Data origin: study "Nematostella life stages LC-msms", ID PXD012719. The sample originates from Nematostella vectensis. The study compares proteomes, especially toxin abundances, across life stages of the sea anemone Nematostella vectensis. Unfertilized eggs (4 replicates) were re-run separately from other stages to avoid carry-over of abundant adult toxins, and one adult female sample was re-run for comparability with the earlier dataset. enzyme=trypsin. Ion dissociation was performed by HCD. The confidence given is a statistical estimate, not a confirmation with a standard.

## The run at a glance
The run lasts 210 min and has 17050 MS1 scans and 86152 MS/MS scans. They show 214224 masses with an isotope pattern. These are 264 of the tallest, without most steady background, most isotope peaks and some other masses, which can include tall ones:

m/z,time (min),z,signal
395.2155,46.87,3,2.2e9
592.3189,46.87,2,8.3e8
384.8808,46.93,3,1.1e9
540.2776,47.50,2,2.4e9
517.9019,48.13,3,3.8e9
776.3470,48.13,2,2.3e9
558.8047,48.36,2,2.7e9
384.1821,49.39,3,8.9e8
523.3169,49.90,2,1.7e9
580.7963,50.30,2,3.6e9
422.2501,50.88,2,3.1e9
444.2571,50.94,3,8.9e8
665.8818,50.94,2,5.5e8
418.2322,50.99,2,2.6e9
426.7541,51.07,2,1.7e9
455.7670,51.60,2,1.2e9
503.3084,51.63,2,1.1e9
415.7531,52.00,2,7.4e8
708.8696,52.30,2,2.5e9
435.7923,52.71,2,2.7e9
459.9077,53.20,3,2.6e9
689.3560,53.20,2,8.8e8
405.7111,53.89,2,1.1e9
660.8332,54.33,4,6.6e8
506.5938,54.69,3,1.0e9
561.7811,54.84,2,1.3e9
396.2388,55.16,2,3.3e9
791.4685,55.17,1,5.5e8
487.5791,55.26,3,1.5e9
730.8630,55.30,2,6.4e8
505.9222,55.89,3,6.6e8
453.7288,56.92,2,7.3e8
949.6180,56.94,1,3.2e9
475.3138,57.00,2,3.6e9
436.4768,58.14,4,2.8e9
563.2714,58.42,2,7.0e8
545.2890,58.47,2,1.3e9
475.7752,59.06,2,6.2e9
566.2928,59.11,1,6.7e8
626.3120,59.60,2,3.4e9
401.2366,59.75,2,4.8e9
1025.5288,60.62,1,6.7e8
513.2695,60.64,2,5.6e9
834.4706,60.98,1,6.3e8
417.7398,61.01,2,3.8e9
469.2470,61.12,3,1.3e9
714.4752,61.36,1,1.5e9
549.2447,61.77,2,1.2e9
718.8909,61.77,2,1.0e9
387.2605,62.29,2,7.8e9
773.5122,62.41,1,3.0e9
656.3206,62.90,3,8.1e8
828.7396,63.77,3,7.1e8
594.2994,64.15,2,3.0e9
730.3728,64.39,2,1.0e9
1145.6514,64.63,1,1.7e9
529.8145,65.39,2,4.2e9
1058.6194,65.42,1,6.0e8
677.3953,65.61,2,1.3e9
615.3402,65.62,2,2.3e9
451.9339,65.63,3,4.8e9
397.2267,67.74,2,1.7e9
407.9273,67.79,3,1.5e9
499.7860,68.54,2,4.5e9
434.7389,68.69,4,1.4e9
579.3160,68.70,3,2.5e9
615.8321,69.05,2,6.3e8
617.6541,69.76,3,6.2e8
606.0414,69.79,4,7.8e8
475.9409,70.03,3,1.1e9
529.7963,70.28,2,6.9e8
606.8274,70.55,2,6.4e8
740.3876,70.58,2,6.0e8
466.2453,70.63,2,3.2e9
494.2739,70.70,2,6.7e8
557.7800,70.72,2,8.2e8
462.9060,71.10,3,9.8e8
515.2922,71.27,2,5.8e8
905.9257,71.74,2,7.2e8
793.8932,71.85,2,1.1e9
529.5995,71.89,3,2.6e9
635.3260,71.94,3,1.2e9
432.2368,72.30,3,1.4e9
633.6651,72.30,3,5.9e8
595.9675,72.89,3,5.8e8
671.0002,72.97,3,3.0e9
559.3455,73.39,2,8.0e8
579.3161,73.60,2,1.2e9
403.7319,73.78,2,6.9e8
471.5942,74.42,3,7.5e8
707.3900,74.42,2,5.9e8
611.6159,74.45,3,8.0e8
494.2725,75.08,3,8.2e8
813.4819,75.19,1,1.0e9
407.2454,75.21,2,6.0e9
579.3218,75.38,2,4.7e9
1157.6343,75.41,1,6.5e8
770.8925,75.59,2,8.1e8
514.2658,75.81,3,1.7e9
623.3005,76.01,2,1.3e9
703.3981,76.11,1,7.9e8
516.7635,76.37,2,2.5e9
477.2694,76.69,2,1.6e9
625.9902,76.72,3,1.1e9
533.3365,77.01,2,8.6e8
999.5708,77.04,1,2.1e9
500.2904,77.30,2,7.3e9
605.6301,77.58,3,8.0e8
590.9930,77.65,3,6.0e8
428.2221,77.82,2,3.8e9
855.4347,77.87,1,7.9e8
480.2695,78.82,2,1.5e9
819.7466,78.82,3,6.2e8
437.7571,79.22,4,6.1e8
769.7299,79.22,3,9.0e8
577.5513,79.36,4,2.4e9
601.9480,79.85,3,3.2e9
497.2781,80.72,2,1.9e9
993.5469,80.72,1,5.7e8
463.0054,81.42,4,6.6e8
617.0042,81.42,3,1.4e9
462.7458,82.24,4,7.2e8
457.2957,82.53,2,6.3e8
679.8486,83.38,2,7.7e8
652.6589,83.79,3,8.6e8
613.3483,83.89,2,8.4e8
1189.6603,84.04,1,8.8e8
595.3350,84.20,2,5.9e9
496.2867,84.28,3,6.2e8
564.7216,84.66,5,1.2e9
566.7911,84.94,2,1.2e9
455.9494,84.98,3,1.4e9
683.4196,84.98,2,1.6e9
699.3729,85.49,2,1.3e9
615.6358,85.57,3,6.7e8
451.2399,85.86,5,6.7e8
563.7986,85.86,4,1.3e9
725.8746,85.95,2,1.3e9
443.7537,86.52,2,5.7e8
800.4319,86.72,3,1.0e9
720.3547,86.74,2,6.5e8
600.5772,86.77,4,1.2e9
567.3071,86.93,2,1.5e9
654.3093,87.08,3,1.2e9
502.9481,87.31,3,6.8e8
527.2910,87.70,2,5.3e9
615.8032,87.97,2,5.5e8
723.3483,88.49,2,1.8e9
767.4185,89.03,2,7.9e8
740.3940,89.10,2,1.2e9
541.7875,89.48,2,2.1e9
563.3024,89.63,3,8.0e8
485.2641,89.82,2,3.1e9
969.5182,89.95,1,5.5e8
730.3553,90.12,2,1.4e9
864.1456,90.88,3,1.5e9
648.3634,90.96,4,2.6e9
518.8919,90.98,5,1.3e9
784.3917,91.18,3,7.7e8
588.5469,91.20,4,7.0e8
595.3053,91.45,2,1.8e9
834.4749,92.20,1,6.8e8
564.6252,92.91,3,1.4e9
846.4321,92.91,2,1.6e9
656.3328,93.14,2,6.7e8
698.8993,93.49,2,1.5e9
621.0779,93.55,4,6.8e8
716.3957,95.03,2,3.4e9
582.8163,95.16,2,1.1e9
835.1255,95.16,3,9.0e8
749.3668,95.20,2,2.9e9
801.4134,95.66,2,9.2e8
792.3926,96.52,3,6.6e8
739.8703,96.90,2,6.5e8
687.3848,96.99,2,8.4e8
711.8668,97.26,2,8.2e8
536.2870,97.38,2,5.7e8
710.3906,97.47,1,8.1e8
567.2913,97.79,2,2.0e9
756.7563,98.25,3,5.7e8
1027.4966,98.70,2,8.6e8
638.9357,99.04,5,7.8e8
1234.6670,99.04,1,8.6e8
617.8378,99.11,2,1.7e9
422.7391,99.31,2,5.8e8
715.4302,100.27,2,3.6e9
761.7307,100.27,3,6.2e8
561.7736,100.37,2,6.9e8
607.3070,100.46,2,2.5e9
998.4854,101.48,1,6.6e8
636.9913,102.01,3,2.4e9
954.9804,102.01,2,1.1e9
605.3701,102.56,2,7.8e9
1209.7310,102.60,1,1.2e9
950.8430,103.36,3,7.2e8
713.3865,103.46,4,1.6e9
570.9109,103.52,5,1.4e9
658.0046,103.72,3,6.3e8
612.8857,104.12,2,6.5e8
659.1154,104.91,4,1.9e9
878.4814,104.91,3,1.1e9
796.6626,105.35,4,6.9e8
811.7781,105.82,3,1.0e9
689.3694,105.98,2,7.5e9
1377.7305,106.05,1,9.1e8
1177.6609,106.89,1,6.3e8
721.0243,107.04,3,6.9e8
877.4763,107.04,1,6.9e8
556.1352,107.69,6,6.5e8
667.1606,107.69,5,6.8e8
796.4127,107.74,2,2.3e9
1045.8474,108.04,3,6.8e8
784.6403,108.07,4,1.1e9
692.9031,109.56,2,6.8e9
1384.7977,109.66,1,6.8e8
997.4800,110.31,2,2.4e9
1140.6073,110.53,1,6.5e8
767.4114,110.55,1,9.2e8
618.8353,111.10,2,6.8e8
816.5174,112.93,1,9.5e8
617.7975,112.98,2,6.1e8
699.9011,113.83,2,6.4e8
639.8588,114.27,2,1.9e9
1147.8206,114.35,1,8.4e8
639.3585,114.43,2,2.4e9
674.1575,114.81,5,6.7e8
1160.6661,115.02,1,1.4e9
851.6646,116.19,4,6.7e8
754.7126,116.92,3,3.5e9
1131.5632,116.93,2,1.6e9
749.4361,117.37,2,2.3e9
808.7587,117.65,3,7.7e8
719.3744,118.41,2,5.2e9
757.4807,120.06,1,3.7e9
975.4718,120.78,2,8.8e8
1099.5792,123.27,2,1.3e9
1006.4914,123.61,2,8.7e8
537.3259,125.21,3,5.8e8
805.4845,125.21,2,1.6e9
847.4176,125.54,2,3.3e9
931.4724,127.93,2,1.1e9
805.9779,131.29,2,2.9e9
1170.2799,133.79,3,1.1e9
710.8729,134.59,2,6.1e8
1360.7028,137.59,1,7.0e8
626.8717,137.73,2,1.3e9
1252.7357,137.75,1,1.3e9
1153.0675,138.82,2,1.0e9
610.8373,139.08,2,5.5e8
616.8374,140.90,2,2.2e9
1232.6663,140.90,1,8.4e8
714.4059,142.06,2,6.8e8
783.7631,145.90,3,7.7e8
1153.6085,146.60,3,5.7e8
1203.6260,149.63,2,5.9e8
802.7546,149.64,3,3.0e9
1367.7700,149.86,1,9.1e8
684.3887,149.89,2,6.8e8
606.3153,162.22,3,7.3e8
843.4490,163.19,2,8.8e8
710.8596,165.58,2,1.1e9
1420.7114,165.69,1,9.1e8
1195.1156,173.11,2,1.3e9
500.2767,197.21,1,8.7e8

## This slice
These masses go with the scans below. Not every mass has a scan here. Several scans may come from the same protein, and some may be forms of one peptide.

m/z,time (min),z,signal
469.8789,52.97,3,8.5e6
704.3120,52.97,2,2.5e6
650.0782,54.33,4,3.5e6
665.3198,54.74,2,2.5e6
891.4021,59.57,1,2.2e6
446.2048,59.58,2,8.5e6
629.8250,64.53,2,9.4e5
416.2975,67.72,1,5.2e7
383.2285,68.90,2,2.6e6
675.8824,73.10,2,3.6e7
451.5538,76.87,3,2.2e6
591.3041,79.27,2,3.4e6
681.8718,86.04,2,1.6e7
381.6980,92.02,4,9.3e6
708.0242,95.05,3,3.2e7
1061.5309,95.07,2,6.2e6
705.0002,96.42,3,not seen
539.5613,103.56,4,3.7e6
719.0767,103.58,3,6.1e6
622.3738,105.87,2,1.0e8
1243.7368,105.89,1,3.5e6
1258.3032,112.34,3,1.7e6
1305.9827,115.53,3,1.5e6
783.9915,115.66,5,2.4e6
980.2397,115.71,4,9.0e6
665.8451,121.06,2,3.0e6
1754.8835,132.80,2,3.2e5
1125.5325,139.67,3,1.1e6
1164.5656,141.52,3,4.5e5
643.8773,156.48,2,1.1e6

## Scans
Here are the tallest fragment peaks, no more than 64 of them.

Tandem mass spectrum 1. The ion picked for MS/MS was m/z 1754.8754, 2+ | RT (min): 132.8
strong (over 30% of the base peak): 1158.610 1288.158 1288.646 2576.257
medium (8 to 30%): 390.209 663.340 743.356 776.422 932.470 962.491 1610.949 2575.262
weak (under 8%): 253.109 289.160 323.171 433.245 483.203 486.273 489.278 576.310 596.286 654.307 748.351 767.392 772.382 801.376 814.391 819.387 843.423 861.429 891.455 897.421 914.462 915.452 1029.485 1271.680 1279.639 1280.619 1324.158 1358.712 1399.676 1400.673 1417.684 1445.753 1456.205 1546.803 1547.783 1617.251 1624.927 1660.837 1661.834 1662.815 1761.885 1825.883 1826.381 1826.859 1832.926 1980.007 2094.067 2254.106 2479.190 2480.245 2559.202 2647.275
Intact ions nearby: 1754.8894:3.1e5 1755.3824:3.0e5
Proposed sequence: LFTALDEAAPPQ(+0.98)C(+57.02)IFATNTSSIPVADISSVTNR with an M+1 precursor [85%]; else other [15%]
Annotation: y2 (289.160), y3 (390.209), y4 (489.278), y5 (576.310), y6 (663.340), y7 (776.422), y8 (891.455), y9 (962.491), y11 (1158.610), y12 (1271.680), y13 (1358.712), y14 (1445.753), y15 (1546.803), y16 (1660.837), y17 (1761.885), y18 (1832.926), y19 (1980.007), y23 (2479.190), y24 (2576.257), y24++ (1288.646), y25 (2647.275), y25++ (1324.158), b4 (433.245), b8 (861.429), b9 (932.470), y24-NH3 (2559.202), y24-H2O++ (1279.639), b7-H2O (772.382), b8-H2O (843.423), b9-H2O (914.462), y16 iso1 (1661.834)

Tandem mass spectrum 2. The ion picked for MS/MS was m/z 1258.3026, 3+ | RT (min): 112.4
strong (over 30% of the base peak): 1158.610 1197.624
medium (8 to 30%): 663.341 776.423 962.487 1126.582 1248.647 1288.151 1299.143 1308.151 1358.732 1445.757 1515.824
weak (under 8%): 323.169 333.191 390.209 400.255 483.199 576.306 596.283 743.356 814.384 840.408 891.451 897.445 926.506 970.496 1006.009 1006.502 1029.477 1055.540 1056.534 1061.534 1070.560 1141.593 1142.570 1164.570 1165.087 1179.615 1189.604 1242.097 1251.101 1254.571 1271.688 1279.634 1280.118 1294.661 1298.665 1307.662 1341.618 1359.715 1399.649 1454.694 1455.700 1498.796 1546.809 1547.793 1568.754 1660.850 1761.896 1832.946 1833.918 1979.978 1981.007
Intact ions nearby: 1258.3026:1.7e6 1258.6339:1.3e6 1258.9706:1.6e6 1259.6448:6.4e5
Proposed sequence: HKLFTALDEAAPPQC(+57.02)IFATNTSSIPVADISSVTNR with an M+1 precursor [99%]
Annotation: y3 (390.209), y5 (576.306), y6 (663.341), y7 (776.423), y8 (891.451), y9 (962.487), y11 (1158.610), y12 (1271.688), y13 (1358.732), y14 (1445.757), y15 (1546.809), y16 (1660.850), y17 (1761.896), y18 (1832.946), y19 (1979.978), y24++ (1288.151), b8 (926.506), b9 (1055.540), b10 (1126.582), b11 (1197.624), b12 (1294.661), b15++ (840.408), b17++ (970.496), b18++ (1006.009), b19++ (1056.534), b23++ (1251.101), b24++ (1307.662), y6-H2O++ (323.169), y11-NH3 (1141.593), y24-NH3++ (1279.634), b11-H2O (1179.615), b23-H2O++ (1242.097), b24-H2O++ (1298.665), b24-NH3++ (1299.143), int. PPQC(+57.02) (483.199), int. PPQC(+57.02)I (596.283), int. PPQC(+57.02)IF (743.356), b18++ iso1 (1006.502)

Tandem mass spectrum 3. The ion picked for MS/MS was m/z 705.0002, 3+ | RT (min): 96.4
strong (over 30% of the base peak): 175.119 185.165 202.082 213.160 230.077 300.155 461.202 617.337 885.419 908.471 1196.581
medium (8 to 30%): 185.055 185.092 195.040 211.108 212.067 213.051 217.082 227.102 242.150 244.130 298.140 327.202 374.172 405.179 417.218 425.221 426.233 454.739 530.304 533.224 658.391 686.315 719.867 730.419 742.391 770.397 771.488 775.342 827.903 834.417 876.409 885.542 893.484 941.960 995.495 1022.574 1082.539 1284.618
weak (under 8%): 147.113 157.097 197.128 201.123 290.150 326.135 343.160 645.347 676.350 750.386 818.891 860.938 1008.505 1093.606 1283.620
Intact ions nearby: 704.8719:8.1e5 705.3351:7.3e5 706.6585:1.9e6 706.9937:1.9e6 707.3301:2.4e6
Proposed sequence: DNIDDTSEEAHNLGAEILR with an M+1 precursor [99%]
Annotation: y1 (175.119), y6 (658.391), y9 (1022.574), y10 (1093.606), y12++ (676.350), y13++ (719.867), y14++ (770.397), y15++ (827.903), y16++ (885.419), y17++ (941.960), b2 (230.077), b3 (343.160), y15-H2O++ (818.891), y16-H2O++ (876.409), b2-H2O (212.067), b2-NH3 (213.051), b3-NH3 (326.135), a2 (202.082), int. LGA (242.150)

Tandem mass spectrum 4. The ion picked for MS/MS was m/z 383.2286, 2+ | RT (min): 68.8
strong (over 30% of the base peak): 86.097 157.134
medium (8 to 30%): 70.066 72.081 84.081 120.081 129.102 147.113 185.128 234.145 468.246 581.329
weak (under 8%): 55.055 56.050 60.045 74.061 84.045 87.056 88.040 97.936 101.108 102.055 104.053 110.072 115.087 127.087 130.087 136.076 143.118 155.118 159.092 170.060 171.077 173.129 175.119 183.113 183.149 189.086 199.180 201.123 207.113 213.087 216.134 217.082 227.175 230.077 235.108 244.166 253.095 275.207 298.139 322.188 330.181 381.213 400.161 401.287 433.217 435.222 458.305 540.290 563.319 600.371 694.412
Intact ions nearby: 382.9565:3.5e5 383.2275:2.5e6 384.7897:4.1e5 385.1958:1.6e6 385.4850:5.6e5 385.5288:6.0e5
Proposed sequence: ALLSFSK [99%]
Annotation: y1 (147.113), y2 (234.145), y3 (381.213), y4 (468.246), y5 (581.329), y6 (694.412), b2 (185.128), y1-H2O (129.102), y1-NH3 (130.087), y2-H2O (216.134), y5-H2O (563.319), a2 (157.134), int. LS-CO (173.129), int. LS-H2O (183.113), int. LL-CO (199.180), int. LS (201.123), int. SF-CO (207.113), int. LL (227.175), int. SF (235.108), int. LSFS (435.222), immonium S (60.045), immonium K-NH3 (84.081), immonium L/I (86.097), immonium K (101.108), immonium F (120.081)

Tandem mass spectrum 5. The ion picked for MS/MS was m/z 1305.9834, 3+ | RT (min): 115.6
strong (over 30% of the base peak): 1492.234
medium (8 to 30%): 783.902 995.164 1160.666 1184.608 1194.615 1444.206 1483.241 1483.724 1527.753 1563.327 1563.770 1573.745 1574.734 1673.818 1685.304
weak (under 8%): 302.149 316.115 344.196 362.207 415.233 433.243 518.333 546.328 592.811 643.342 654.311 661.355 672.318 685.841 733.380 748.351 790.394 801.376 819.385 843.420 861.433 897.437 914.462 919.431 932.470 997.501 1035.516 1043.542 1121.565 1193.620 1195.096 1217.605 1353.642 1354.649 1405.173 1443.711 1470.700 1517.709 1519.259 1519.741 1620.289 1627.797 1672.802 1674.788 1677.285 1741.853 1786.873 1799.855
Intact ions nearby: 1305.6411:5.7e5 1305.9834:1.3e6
Proposed sequence: LFTALDEAAPPQC(+57.02)IFATNTSSIPVADISSVTNRHDR with an M+1 precursor [90%]
Annotation: y10 (1184.608), y10++ (592.811), y12++ (685.841), y14++ (783.902), y26++ (1443.711), y27++ (1492.234), y30++ (1627.797), y31++ (1685.304), y32++ (1741.853), b3 (362.207), b4 (433.243), b5 (546.328), b6 (661.355), b7 (790.394), b8 (861.433), b9 (932.470), b14 (1527.753), y12-NH3 (1353.642), y27-H2O++ (1483.241), y27-NH3++ (1483.724), b3-H2O (344.196), b4-H2O (415.233), b6-H2O (643.342), b8-H2O (843.420), b9-H2O (914.462), a5 (518.333), int. DEA (316.115), y12-NH3 iso1 (1354.649), y26++ iso1 (1444.206)

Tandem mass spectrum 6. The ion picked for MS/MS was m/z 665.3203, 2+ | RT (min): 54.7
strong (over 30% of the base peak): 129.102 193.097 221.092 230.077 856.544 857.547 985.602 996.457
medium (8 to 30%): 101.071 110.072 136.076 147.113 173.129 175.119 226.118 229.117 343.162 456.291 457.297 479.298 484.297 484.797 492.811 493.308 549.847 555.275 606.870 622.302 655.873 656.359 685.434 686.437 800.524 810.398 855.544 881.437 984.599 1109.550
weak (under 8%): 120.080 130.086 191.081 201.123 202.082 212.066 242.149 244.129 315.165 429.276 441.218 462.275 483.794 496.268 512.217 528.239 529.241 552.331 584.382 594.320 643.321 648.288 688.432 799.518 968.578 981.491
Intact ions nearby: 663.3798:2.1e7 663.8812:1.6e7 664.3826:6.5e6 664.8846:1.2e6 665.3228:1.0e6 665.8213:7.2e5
Proposed sequence: unidentified

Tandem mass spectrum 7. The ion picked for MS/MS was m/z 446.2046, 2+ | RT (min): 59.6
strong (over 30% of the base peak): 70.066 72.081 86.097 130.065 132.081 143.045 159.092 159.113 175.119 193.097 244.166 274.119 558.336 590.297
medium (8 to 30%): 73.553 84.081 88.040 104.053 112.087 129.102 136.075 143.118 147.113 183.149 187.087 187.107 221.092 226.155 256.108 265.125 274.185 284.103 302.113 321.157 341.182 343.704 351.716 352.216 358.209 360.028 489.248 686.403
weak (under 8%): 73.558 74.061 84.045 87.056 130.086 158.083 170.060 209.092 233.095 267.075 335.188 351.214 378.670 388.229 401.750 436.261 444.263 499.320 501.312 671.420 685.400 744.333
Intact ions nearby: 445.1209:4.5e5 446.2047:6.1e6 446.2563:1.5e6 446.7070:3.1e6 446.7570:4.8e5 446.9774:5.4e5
Proposed sequence: DWTMNPK [99%]
Annotation: y1 (147.113), y2 (244.166), y3 (358.209), y4 (489.248), y5 (590.297), b2 (302.113), y1-H2O (129.102), y1-NH3 (130.086), y2-H2O (226.155), y3-NH3 (341.182), b2-H2O (284.103), a1 (88.040), a2 (274.119), immonium P (70.066), immonium T (74.061), immonium K-NH3 (84.081), immonium N (87.056), immonium M (104.053), immonium W (159.092)

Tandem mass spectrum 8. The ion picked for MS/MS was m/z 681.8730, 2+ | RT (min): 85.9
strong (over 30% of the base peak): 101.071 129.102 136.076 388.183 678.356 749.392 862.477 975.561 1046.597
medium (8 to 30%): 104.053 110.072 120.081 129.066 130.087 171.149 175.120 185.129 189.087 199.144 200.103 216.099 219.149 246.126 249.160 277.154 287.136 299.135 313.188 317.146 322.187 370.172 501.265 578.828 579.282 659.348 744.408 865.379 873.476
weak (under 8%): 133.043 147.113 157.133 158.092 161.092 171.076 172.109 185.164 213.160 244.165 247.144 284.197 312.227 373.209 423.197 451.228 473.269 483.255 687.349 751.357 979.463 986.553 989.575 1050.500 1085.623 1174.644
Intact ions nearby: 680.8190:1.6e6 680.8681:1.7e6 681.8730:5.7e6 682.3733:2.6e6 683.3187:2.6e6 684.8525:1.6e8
Proposed sequence: TSQAILAVQEFR [75%]; else other [25%]
Annotation: y1 (175.120), y2 (322.187), y3 (451.228), y4 (579.282), y5 (678.356), y6 (749.392), y7 (862.477), y8 (975.561), y9 (1046.597), y10 (1174.644), b2 (189.087), b3 (317.146), b4 (388.183), b5 (501.265), y1-NH3 (158.092), y10-H2O++ (578.828), b2-H2O (171.076), b3-H2O (299.135), b4-H2O (370.172), b5-H2O (483.255), a2 (161.092), a5 (473.269), int. AI-CO (157.133), int. QA-CO (172.109), int. AI (185.129), int. QA (200.103), int. SQ (216.099), int. LAV (284.197), int. SQA (287.136), int. QAI (313.188), immonium Q (101.071), immonium F (120.081)

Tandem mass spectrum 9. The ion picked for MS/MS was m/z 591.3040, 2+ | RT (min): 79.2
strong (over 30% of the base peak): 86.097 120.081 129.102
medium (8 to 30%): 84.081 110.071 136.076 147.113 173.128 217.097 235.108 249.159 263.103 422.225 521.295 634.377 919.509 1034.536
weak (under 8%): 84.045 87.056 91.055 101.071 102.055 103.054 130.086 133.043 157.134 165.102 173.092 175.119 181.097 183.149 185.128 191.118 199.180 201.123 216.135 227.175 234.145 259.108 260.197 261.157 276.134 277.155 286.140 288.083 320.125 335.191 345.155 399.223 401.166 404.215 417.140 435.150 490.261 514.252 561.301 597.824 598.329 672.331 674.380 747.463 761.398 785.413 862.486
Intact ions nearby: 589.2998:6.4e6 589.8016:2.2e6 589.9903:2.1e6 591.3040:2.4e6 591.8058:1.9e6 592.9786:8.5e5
Proposed sequence: FDGDLLVSTSK [99%]
Annotation: y1 (147.113), y2 (234.145), y3 (335.191), y4 (422.225), y5 (521.295), y6 (634.377), y7 (747.463), y8 (862.486), y9 (919.509), y10 (1034.536), b2 (263.103), b3 (320.125), b4 (435.150), y1-H2O (129.102), y1-NH3 (130.086), y2-H2O (216.135), y4-H2O (404.215), b4-H2O (417.140), a2 (235.108), int. LL-CO (199.180), int. LL (227.175), int. GDL (286.140), int. DGD (288.083), int. GDLL (399.223), int. DGDL (401.166), immonium K-NH3 (84.081), immonium L/I (86.097), immonium F (120.081)

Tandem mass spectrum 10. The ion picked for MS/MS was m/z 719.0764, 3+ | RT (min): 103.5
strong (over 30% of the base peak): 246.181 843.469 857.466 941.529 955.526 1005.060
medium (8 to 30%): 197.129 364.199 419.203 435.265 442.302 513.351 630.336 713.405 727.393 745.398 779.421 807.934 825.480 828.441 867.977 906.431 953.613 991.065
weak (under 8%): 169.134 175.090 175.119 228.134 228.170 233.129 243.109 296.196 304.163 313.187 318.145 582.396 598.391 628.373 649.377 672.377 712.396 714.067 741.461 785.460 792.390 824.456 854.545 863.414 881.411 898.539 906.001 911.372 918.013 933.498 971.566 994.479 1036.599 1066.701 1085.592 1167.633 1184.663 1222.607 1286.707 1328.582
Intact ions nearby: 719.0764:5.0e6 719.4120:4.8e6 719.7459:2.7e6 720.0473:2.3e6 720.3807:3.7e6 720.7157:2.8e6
Proposed sequence: RFDGVLGIIVTDRDGVPVVK [99%]
Annotation: y2 (246.181), y4 (442.302), y6 (598.391), y8++ (435.265), y10 (1085.592), y11 (1184.663), y12++ (649.377), b3 (419.203), b7 (745.398), b9 (971.566), b12 (1286.707), b14++ (779.421), b15++ (807.934), b16++ (857.466), b17++ (906.001), b18++ (955.526), b19++ (1005.060), y2-H2O (228.170), y11-NH3 (1167.633), y18-NH3++ (918.013), y19-H2O++ (991.065), b7-H2O (727.393), b7-H2O++ (364.199), prec-NH3+++ (713.405), int. VP-CO (169.134), int. VP (197.129), int. VPV (296.196)
Apparently also in the isolation window: KIINLPVEEMYTPPMNIR (3+, m/z 720.05): y1 (175.119), b5 (582.396), y5 (630.336), y7 (828.441), b9 (1036.599)

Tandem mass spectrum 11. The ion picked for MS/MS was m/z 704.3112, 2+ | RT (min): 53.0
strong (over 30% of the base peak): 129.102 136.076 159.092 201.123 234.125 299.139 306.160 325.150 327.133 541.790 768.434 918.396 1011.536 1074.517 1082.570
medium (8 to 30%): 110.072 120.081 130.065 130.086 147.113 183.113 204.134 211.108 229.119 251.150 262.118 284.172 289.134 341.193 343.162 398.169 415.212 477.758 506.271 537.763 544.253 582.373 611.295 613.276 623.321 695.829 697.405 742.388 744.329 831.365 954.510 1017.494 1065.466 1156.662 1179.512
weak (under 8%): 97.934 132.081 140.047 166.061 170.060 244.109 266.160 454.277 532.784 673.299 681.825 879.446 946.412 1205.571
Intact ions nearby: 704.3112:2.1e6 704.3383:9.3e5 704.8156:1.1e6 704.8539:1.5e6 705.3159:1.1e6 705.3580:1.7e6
Proposed sequence: EVNFSSAEEMHK [99%]
Annotation: y1 (147.113), y2 (284.172), y3 (415.212), y4 (544.253), y5 (673.299), y6 (744.329), y7 (831.365), y8 (918.396), y9 (1065.466), y10 (1179.512), b2 (229.119), b3 (343.162), y1-H2O (129.102), y1-NH3 (130.086), y2-H2O (266.160), b2-H2O (211.108), b3-H2O (325.150), a2 (201.123), immonium H (110.072), immonium F (120.081)
Apparently also in the isolation window: YYAGWADKIHGK (2+, m/z 704.86): y2 (204.134), b2 (327.133), y3 (341.193), b3 (398.169), y4 (454.277), y5 (582.373), y7 (768.434), y8 (954.510), y9 (1011.536), y10 (1082.570), b10 (1205.571)

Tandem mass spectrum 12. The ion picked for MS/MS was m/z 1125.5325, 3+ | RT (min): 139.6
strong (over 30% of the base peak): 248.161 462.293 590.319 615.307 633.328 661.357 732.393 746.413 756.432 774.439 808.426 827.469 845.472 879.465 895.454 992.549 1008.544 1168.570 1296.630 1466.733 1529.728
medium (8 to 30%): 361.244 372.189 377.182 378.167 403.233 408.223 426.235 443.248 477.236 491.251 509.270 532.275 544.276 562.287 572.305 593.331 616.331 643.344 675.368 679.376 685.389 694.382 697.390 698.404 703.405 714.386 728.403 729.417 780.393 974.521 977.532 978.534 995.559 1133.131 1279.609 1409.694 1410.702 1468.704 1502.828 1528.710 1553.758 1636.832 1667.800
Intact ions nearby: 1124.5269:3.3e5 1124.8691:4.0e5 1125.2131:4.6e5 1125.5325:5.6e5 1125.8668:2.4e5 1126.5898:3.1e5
Proposed sequence: GTPGLTGLANLGN(+0.98)TC(+57.02)FMNSGLQC(+57.02)LSNTMTLTK with an M+1 precursor [65%]; else GTPGLTGLANLGNTC(+57.02)FMNSGLQC(+57.02)LSNTMTLTK with an M+2 precursor [10%]; else GTPGLTGLAN(+0.98)LGNTC(+57.02)FMNSGLQC(+57.02)LSNTMTLTK with an M+1 precursor [10%]; else GTPGLTGLANLGNTC(+57.02)FMN(+0.98)SGLQC(+57.02)LSNTMTLTK with an M+1 precursor [5%]
Annotation, taking the likeliest candidate: y2 (248.161), y3 (361.244), y4 (462.293), y5 (593.331), y6 (694.382), y7 (808.426), y8 (895.454), y9 (1008.544), y10 (1168.570), y11 (1296.630), y12 (1409.694), y13 (1466.733), y14 (1553.758), y15 (1667.800), b5 (426.235), b8 (697.390), b11 (995.559), y11-NH3 (1279.609), b5-H2O (408.223), b6-H2O (509.270), b8-H2O (679.376), b11-H2O (977.532), b11-NH3 (978.534), int. NSGL (372.189), y12 iso1 (1410.702)

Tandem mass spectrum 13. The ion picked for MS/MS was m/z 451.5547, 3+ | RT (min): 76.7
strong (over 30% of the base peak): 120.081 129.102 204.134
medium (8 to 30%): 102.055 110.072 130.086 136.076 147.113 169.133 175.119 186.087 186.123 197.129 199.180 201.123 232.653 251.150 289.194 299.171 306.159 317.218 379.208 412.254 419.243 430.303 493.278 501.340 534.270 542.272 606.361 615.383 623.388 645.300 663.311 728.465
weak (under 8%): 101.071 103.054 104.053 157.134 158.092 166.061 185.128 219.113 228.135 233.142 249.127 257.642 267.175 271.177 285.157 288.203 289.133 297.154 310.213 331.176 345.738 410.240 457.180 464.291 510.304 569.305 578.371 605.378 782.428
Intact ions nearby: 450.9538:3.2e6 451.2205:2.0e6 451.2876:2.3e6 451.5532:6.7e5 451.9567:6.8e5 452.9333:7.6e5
Proposed sequence: IHQYFEDIMR with an M+1 precursor [99%]
Annotation: y1 (175.119), y2 (306.159), y3 (419.243), y4 (534.270), y5 (663.311), b2 (251.150), b3 (379.208), b4 (542.272), y1-NH3 (158.092), y2-NH3 (289.133), y5-H2O (645.300), b2-H2O (233.142), immonium Q (101.071), immonium E (102.055), immonium M (104.053), immonium H (110.072), immonium F (120.081), immonium Y (136.076)

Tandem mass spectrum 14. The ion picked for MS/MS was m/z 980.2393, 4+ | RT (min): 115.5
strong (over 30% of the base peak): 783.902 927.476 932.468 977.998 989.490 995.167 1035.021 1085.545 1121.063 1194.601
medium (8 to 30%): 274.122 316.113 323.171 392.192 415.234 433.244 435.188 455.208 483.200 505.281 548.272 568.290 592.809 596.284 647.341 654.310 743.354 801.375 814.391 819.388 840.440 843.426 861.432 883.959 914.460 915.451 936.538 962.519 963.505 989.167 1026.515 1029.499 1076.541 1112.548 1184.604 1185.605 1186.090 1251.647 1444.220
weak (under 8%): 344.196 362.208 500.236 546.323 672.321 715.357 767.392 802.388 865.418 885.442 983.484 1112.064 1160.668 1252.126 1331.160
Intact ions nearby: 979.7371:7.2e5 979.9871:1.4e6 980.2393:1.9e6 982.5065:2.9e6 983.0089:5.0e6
Proposed sequence: LFTALDEAAPPQC(+57.02)IFATNTSSIPVADISSVTNRHDR with an M+3 precursor [85%]; else LFTALDEAAPPQ(+0.98)C(+57.02)IFATNTSSIPVADISSVTNRHDR with an M+2 precursor [5%]
Annotation, taking the likeliest candidate: y10 (1184.604), y10++ (592.809), y14++ (783.902), y15++ (840.440), y16++ (883.959), y17++ (927.476), y18++ (977.998), y19++ (1035.021), y20++ (1085.545), y21++ (1121.063), y22++ (1194.601), y24++ (1331.160), y27+++ (995.167), b3 (362.208), b4 (433.244), b5 (546.323), b8 (861.432), b9 (932.468), y19-NH3++ (1026.515), y20-H2O++ (1076.541), y21-H2O++ (1112.064), y21-NH3++ (1112.548), y22-H2O++ (1185.605), y22-NH3++ (1186.090), b3-H2O (344.196), b4-H2O (415.234), b8-H2O (843.426), b9-H2O (914.460), int. C(+57.02)I (274.122), int. DEA (316.113), int. PPQ (323.171), int. PPQC(+57.02) (483.200), int. PPQC(+57.02)I (596.284), int. PPQC(+57.02)IF (743.354)

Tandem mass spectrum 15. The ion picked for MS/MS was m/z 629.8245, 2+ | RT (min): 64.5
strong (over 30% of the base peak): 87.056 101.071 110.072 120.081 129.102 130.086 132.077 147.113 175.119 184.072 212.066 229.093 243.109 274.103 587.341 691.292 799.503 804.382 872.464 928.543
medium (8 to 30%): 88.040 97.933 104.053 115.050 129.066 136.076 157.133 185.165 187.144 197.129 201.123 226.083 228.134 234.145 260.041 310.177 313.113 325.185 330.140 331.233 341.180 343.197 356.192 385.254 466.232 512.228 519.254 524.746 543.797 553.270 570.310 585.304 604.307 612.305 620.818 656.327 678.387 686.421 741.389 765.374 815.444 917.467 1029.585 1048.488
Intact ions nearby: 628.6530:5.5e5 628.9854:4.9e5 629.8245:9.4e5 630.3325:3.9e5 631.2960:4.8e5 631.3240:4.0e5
Proposed sequence: GDTIGHIVSTMK [99%]
Annotation: y1 (147.113), y4 (466.232), y6 (678.387), y7 (815.444), y8 (872.464), y10++ (543.797), b3 (274.103), y1-H2O (129.102), y1-NH3 (130.086), prec-H2O++ (620.818), immonium D (88.040), immonium M (104.053), immonium H (110.072)

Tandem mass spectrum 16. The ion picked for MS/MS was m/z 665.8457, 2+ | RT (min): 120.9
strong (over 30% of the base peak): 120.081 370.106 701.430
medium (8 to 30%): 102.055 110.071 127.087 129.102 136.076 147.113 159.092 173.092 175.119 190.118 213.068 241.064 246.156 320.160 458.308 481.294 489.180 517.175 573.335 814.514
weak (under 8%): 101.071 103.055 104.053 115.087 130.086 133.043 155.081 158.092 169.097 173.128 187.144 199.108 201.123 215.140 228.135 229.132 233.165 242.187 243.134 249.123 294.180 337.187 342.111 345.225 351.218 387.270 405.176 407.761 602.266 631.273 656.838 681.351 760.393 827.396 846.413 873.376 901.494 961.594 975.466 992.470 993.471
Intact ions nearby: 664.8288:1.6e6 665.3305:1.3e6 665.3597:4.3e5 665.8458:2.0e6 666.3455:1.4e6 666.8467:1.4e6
Proposed sequence: C(+39.99)PEFIKDLVAR [75%]; else other [25%]
Annotation: y1 (175.119), y2 (246.156), y3 (345.225), y4 (458.308), y5 (573.335), y6 (701.430), y6++ (351.218), y7 (814.514), y7++ (407.761), y8++ (481.294), b2 (241.064), b3 (370.106), b4 (517.175), b7 (873.376), y1-NH3 (158.092), y2-NH3 (229.132), a2 (213.068), a3 (342.111), a4 (489.180), prec-H2O++ (656.838), int. IK (242.187), immonium E (102.055), immonium F (120.081)

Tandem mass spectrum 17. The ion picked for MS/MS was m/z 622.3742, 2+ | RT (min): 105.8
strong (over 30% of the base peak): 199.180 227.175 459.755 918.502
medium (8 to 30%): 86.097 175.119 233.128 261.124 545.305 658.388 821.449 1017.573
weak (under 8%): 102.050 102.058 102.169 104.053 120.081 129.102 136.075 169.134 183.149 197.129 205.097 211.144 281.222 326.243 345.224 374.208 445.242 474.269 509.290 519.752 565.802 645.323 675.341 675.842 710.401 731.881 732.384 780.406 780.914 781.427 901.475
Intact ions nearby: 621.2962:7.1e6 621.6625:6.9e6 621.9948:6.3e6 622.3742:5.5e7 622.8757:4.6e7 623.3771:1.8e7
Proposed sequence: LLVPYLAEAVR [99%]
Annotation: y1 (175.119), y3 (345.224), y4 (474.269), y5 (545.305), y6 (658.388), y7 (821.449), y8 (918.502), y8++ (459.755), y9 (1017.573), y9++ (509.290), b2 (227.175), b3 (326.243), y8-NH3 (901.475), a2 (199.180), int. VP-CO (169.134), int. VP (197.129), int. PY-CO (233.128), int. PY (261.124), int. PYL (374.208), int. PYLA (445.242), int. PYLAEA (645.323), immonium L/I (86.097), immonium Y (136.075)

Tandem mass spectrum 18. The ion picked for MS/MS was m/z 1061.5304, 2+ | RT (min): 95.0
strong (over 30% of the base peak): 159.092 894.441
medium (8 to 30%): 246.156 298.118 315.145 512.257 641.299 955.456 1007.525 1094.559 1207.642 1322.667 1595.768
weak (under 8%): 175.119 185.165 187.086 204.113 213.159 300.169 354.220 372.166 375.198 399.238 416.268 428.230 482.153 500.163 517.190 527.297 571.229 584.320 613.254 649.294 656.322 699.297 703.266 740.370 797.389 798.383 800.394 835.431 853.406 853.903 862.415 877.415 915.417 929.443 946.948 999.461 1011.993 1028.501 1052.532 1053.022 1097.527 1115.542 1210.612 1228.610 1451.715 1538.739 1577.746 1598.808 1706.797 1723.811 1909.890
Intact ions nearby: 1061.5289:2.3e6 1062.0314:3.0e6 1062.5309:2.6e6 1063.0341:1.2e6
Proposed sequence: VLWQGSEDLSLPGVEHEAR [99%]
Annotation: y1 (175.119), y2 (246.156), y3 (375.198), y4 (512.257), y5 (641.299), y6 (740.370), y7 (797.389), y8 (894.441), y9 (1007.525), y10 (1094.559), y11 (1207.642), y12 (1322.667), y13 (1451.715), y14 (1538.739), y15 (1595.768), y15++ (798.383), y16 (1723.811), y16++ (862.415), y17 (1909.890), y17++ (955.456), y18++ (1011.993), b2 (213.159), b3 (399.238), b4 (527.297), b5 (584.320), b7 (800.394), b8 (915.417), b9 (1028.501), b10 (1115.542), b11 (1228.610), y8-NH3 (877.415), y15-H2O (1577.746), y16-NH3 (1706.797), y16-H2O++ (853.406), y16-NH3++ (853.903), y17-NH3++ (946.948), b10-H2O (1097.527), b11-H2O (1210.612), a2 (185.165), prec-H2O++ (1052.532), prec-NH3++ (1053.022), int. LW (300.169), int. WQ (315.145), int. WQG (372.166), int. LWQ (428.230), int. PGVEHE (649.294), immonium W (159.092)

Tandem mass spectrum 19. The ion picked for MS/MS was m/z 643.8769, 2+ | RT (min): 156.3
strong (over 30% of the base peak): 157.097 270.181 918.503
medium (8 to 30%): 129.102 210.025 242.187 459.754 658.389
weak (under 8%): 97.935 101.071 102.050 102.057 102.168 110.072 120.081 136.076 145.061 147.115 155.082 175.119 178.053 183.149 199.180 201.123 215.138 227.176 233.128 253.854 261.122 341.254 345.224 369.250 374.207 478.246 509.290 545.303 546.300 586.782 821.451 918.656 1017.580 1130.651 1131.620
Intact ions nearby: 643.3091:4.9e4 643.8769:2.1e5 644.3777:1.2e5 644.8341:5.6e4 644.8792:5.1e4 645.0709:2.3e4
Relative to scan 17, this peptide measures about 43.01 Da heavier. Recurring here: that scan's y3, y5, y6, y7, y8, y8++, y9 and y9++. Moved by the same mass: scan 17's b2 to 270.181, b3 to 369.250.
Proposed sequence: (+43.01)-LLVPYLAEAVR [85%]; else other [15%]
Annotation: y1 (175.119), y3 (345.224), y5 (545.303), y6 (658.389), y7 (821.451), y8 (918.503), y8++ (459.754), y9 (1017.580), y9++ (509.290), y10 (1130.651), b1 (157.097), b2 (270.181), b3 (369.250), a1 (129.102), a2 (242.187), a3 (341.254), int. PY-CO (233.128), int. PY (261.122), int. PYL (374.207), immonium Y (136.076)

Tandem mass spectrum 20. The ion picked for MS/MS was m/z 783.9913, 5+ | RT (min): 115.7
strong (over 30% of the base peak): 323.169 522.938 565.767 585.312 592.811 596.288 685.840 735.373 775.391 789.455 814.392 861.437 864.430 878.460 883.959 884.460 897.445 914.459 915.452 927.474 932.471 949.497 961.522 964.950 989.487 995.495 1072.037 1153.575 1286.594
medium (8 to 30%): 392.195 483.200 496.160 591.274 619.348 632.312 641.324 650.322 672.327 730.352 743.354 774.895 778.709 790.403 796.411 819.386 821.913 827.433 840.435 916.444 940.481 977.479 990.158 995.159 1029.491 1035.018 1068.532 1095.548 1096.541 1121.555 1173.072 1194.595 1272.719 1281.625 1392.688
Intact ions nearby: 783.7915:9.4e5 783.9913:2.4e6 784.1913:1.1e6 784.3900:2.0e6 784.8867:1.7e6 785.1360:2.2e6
Proposed sequence: LFTALDEAAPPQC(+57.02)IFATNTSSIPVADISSVTNRHDR with an M+1 precursor [85%]; else other [15%]
Annotation: y10++ (592.811), y11++ (650.322), y12++ (685.840), y13++ (735.373), y14+++ (522.938), y15++ (840.435), y16++ (883.959), y17++ (927.474), y19++ (1035.018), y22++ (1194.595), y27+++ (995.159), b7 (790.403), b8 (861.437), b9 (932.471), y11-H2O (1281.625), y14-H2O++ (774.895), y14-NH3++ (775.391), b9-H2O (914.459), int. PPQ (323.169), int. PPQC(+57.02) (483.200), int. PPQC(+57.02)I (596.288), int. PPQC(+57.02)IF (743.354), y16++ iso1 (884.460), y27+++ iso1 (995.495)

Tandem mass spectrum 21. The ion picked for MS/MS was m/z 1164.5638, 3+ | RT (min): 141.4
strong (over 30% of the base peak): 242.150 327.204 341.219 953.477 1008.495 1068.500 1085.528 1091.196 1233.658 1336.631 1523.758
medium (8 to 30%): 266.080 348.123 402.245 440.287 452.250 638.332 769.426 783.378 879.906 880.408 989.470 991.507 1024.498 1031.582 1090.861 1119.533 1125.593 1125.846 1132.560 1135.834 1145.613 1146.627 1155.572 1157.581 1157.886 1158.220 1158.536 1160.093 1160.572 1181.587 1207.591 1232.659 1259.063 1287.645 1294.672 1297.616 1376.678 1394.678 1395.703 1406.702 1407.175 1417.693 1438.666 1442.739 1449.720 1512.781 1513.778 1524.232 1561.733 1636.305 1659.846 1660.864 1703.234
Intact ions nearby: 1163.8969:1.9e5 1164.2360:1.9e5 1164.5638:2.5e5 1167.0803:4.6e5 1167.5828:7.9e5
Proposed sequence: FAPQ(+0.98)FSGYQQQDSHELLAFLLDGLHEDLNR with an M+2 precursor [35%]; else FAPQFSGYQQQDSHELLAFLLDGLHEDLNR with an M+3 precursor [25%]; else FAPQFSGYQQ(+0.98)QDSHELLAFLLDGLHEDLNR with an M+2 precursor [10%]; else FAPQFSGYQQQ(+0.98)DSHELLAFLLDGLHEDLNR with an M+2 precursor [10%]; else other [20%]
Annotation, taking the likeliest candidate: y3 (402.245), y6 (783.378), y8 (953.477), y9 (1068.500), y10 (1181.587), y11 (1294.672), y13 (1512.781), y25++ (1449.720), y28++ (1636.305), y28+++ (1091.196), b17++ (989.470), b23++ (1297.616), y22-NH3++ (1287.645), prec-H2O+++ (1157.886), prec-NH3+++ (1158.220), y13 iso1 (1513.778)

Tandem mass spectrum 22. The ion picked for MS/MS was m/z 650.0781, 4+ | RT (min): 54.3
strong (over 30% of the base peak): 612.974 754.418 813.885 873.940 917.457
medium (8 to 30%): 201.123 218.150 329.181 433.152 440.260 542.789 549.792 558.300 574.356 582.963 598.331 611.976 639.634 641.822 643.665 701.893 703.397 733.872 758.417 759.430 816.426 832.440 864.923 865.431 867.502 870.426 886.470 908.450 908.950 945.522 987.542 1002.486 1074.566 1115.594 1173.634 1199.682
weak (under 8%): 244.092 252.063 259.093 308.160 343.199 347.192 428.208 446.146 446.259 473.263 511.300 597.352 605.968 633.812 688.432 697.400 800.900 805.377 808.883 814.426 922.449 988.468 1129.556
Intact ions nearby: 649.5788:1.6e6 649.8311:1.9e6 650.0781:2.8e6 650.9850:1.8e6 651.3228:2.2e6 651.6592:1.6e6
Proposed sequence: no peptide assigned
Seems to contain ions of: LSDDNTKVELEEKVEAK (3+, m/z 649.67): b2 (201.123), y2 (218.150), y3 (347.192), y4 (446.259), y5 (574.356), y6 (703.397), y7 (832.440), y8 (945.522), y9 (1074.566), y10 (1173.634)

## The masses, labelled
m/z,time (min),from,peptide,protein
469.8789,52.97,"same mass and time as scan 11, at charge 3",EVNFSSAEEMHK,Phosphodiesterase delta-like protein (A7SFK7)
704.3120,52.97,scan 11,EVNFSSAEEMHK,Phosphodiesterase delta-like protein (A7SFK7)
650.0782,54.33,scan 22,unlabelled,-
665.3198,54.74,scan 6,unlabelled,-
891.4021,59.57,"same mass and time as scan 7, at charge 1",DWTMNPK,Non-haem dioxygenase N-terminal domain-containing protein (A7SZI3)
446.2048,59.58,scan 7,DWTMNPK,Non-haem dioxygenase N-terminal domain-containing protein (A7SZI3)
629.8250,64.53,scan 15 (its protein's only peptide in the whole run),GDTIGHIVSTMK,ubiquitinyl hydrolase 1 (A7RVV5) (rests on one peptide)
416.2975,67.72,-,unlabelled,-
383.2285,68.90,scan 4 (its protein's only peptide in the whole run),ALLSFSK,CUB domain-containing protein (A7RT04) (rests on one peptide)
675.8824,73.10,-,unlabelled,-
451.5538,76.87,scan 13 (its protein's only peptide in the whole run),IHQYFEDIMR with an M+1 precursor,Late endosomal/lysosomal adaptor and MAPK and MTOR activator 3 (A7RQ93) (rests on one peptide)
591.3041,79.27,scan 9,FDGDLLVSTSK,Phosphodiesterase delta-like protein (A7SFK7)
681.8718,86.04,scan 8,TSQAILAVQEFR (uncertain),-
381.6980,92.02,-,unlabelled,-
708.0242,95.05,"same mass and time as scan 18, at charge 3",VLWQGSEDLSLPGVEHEAR,Phosphodiesterase delta-like protein (A7SFK7)
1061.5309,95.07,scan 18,VLWQGSEDLSLPGVEHEAR,Phosphodiesterase delta-like protein (A7SFK7)
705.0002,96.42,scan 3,DNIDDTSEEAHNLGAEILR with an M+1 precursor,Non-haem dioxygenase N-terminal domain-containing protein (A7SZI3)
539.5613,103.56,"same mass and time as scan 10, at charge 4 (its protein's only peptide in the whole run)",RFDGVLGIIVTDRDGVPVVK,Late endosomal/lysosomal adaptor and MAPK and MTOR activator 3 (A7RQ93) (rests on one peptide)
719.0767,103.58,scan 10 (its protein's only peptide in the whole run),RFDGVLGIIVTDRDGVPVVK,Late endosomal/lysosomal adaptor and MAPK and MTOR activator 3 (A7RQ93) (rests on one peptide)
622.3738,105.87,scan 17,LLVPYLAEAVR,3-hydroxyacyl-CoA dehydrogenase (A7RQC1)
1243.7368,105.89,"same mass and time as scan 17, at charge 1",LLVPYLAEAVR,3-hydroxyacyl-CoA dehydrogenase (A7RQC1)
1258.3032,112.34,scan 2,HKLFTALDEAAPPQC(+57.02)IFATNTSSIPVADISSVTNR with an M+1 precursor,3-hydroxyacyl-CoA dehydrogenase (A7RQC1)
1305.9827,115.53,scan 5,LFTALDEAAPPQC(+57.02)IFATNTSSIPVADISSVTNRHDR with an M+1 precursor,3-hydroxyacyl-CoA dehydrogenase (A7RQC1)
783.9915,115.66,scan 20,LFTALDEAAPPQC(+57.02)IFATNTSSIPVADISSVTNRHDR with an M+1 precursor,3-hydroxyacyl-CoA dehydrogenase (A7RQC1)
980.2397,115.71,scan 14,LFTALDEAAPPQC(+57.02)IFATNTSSIPVADISSVTNRHDR with an M+3 precursor,3-hydroxyacyl-CoA dehydrogenase (A7RQC1)
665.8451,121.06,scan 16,C(+39.99)PEFIKDLVAR (uncertain),"3-hydroxyacyl-CoA dehydrogenase (A7RQC1), if the peptide is right"
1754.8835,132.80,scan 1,LFTALDEAAPPQ(+0.98)C(+57.02)IFATNTSSIPVADISSVTNR with an M+1 precursor,3-hydroxyacyl-CoA dehydrogenase (A7RQC1)
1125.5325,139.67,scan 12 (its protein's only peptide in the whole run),GTPGLTGLANLGN(+0.98)TC(+57.02)FMNSGLQC(+57.02)LSNTMTLTK with an M+1 precursor (uncertain),ubiquitinyl hydrolase 1 (A7RVV5) (rests on one peptide)
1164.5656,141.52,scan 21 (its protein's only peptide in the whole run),FAPQ(+0.98)FSGYQQQDSHELLAFLLDGLHEDLNR with an M+2 precursor (only a guess),"ubiquitinyl hydrolase 1 (A7RVV5), if the peptide is right (rests on one peptide)"
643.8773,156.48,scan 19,(+43.01)-LLVPYLAEAVR,3-hydroxyacyl-CoA dehydrogenase (A7RQC1)

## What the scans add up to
- Scans 1, 2, 5, 14, 17, 19 and 20: 4 peptides of 3-hydroxyacyl-CoA dehydrogenase (NEMVEDRAFT_v1g200530, A7RQC1). These scans cover residues 144-181 and 238-248 of its 335 residues. Scan 16 may belong here too.
- Scans 3 and 7: 2 peptides of Non-haem dioxygenase N-terminal domain-containing protein (NEMVEDRAFT_v1g219987, A7SZI3). These scans cover residues 22-40 and 359-365 of its 411 residues.
- Scans 9, 11 and 18: 3 peptides of Phosphodiesterase delta-like protein (NEMVEDRAFT_v1g189274, A7SFK7). These scans cover residues 29-47, 61-72 and 133-143 of its 149 residues.
- Scans 10 and 13: 2 peptides of Late endosomal/lysosomal adaptor and MAPK and MTOR activator 3 (NEMVEDRAFT_v1g239924, A7RQ93). These scans cover residues 5-34 of its 124 residues.
- Scans 12 and 15: 2 peptides of ubiquitinyl hydrolase 1 (NEMVEDRAFT_v1g241051, A7RVV5). These scans cover residues 168-179 and 286-317 of its 1018 residues. Scan 21 may belong here too.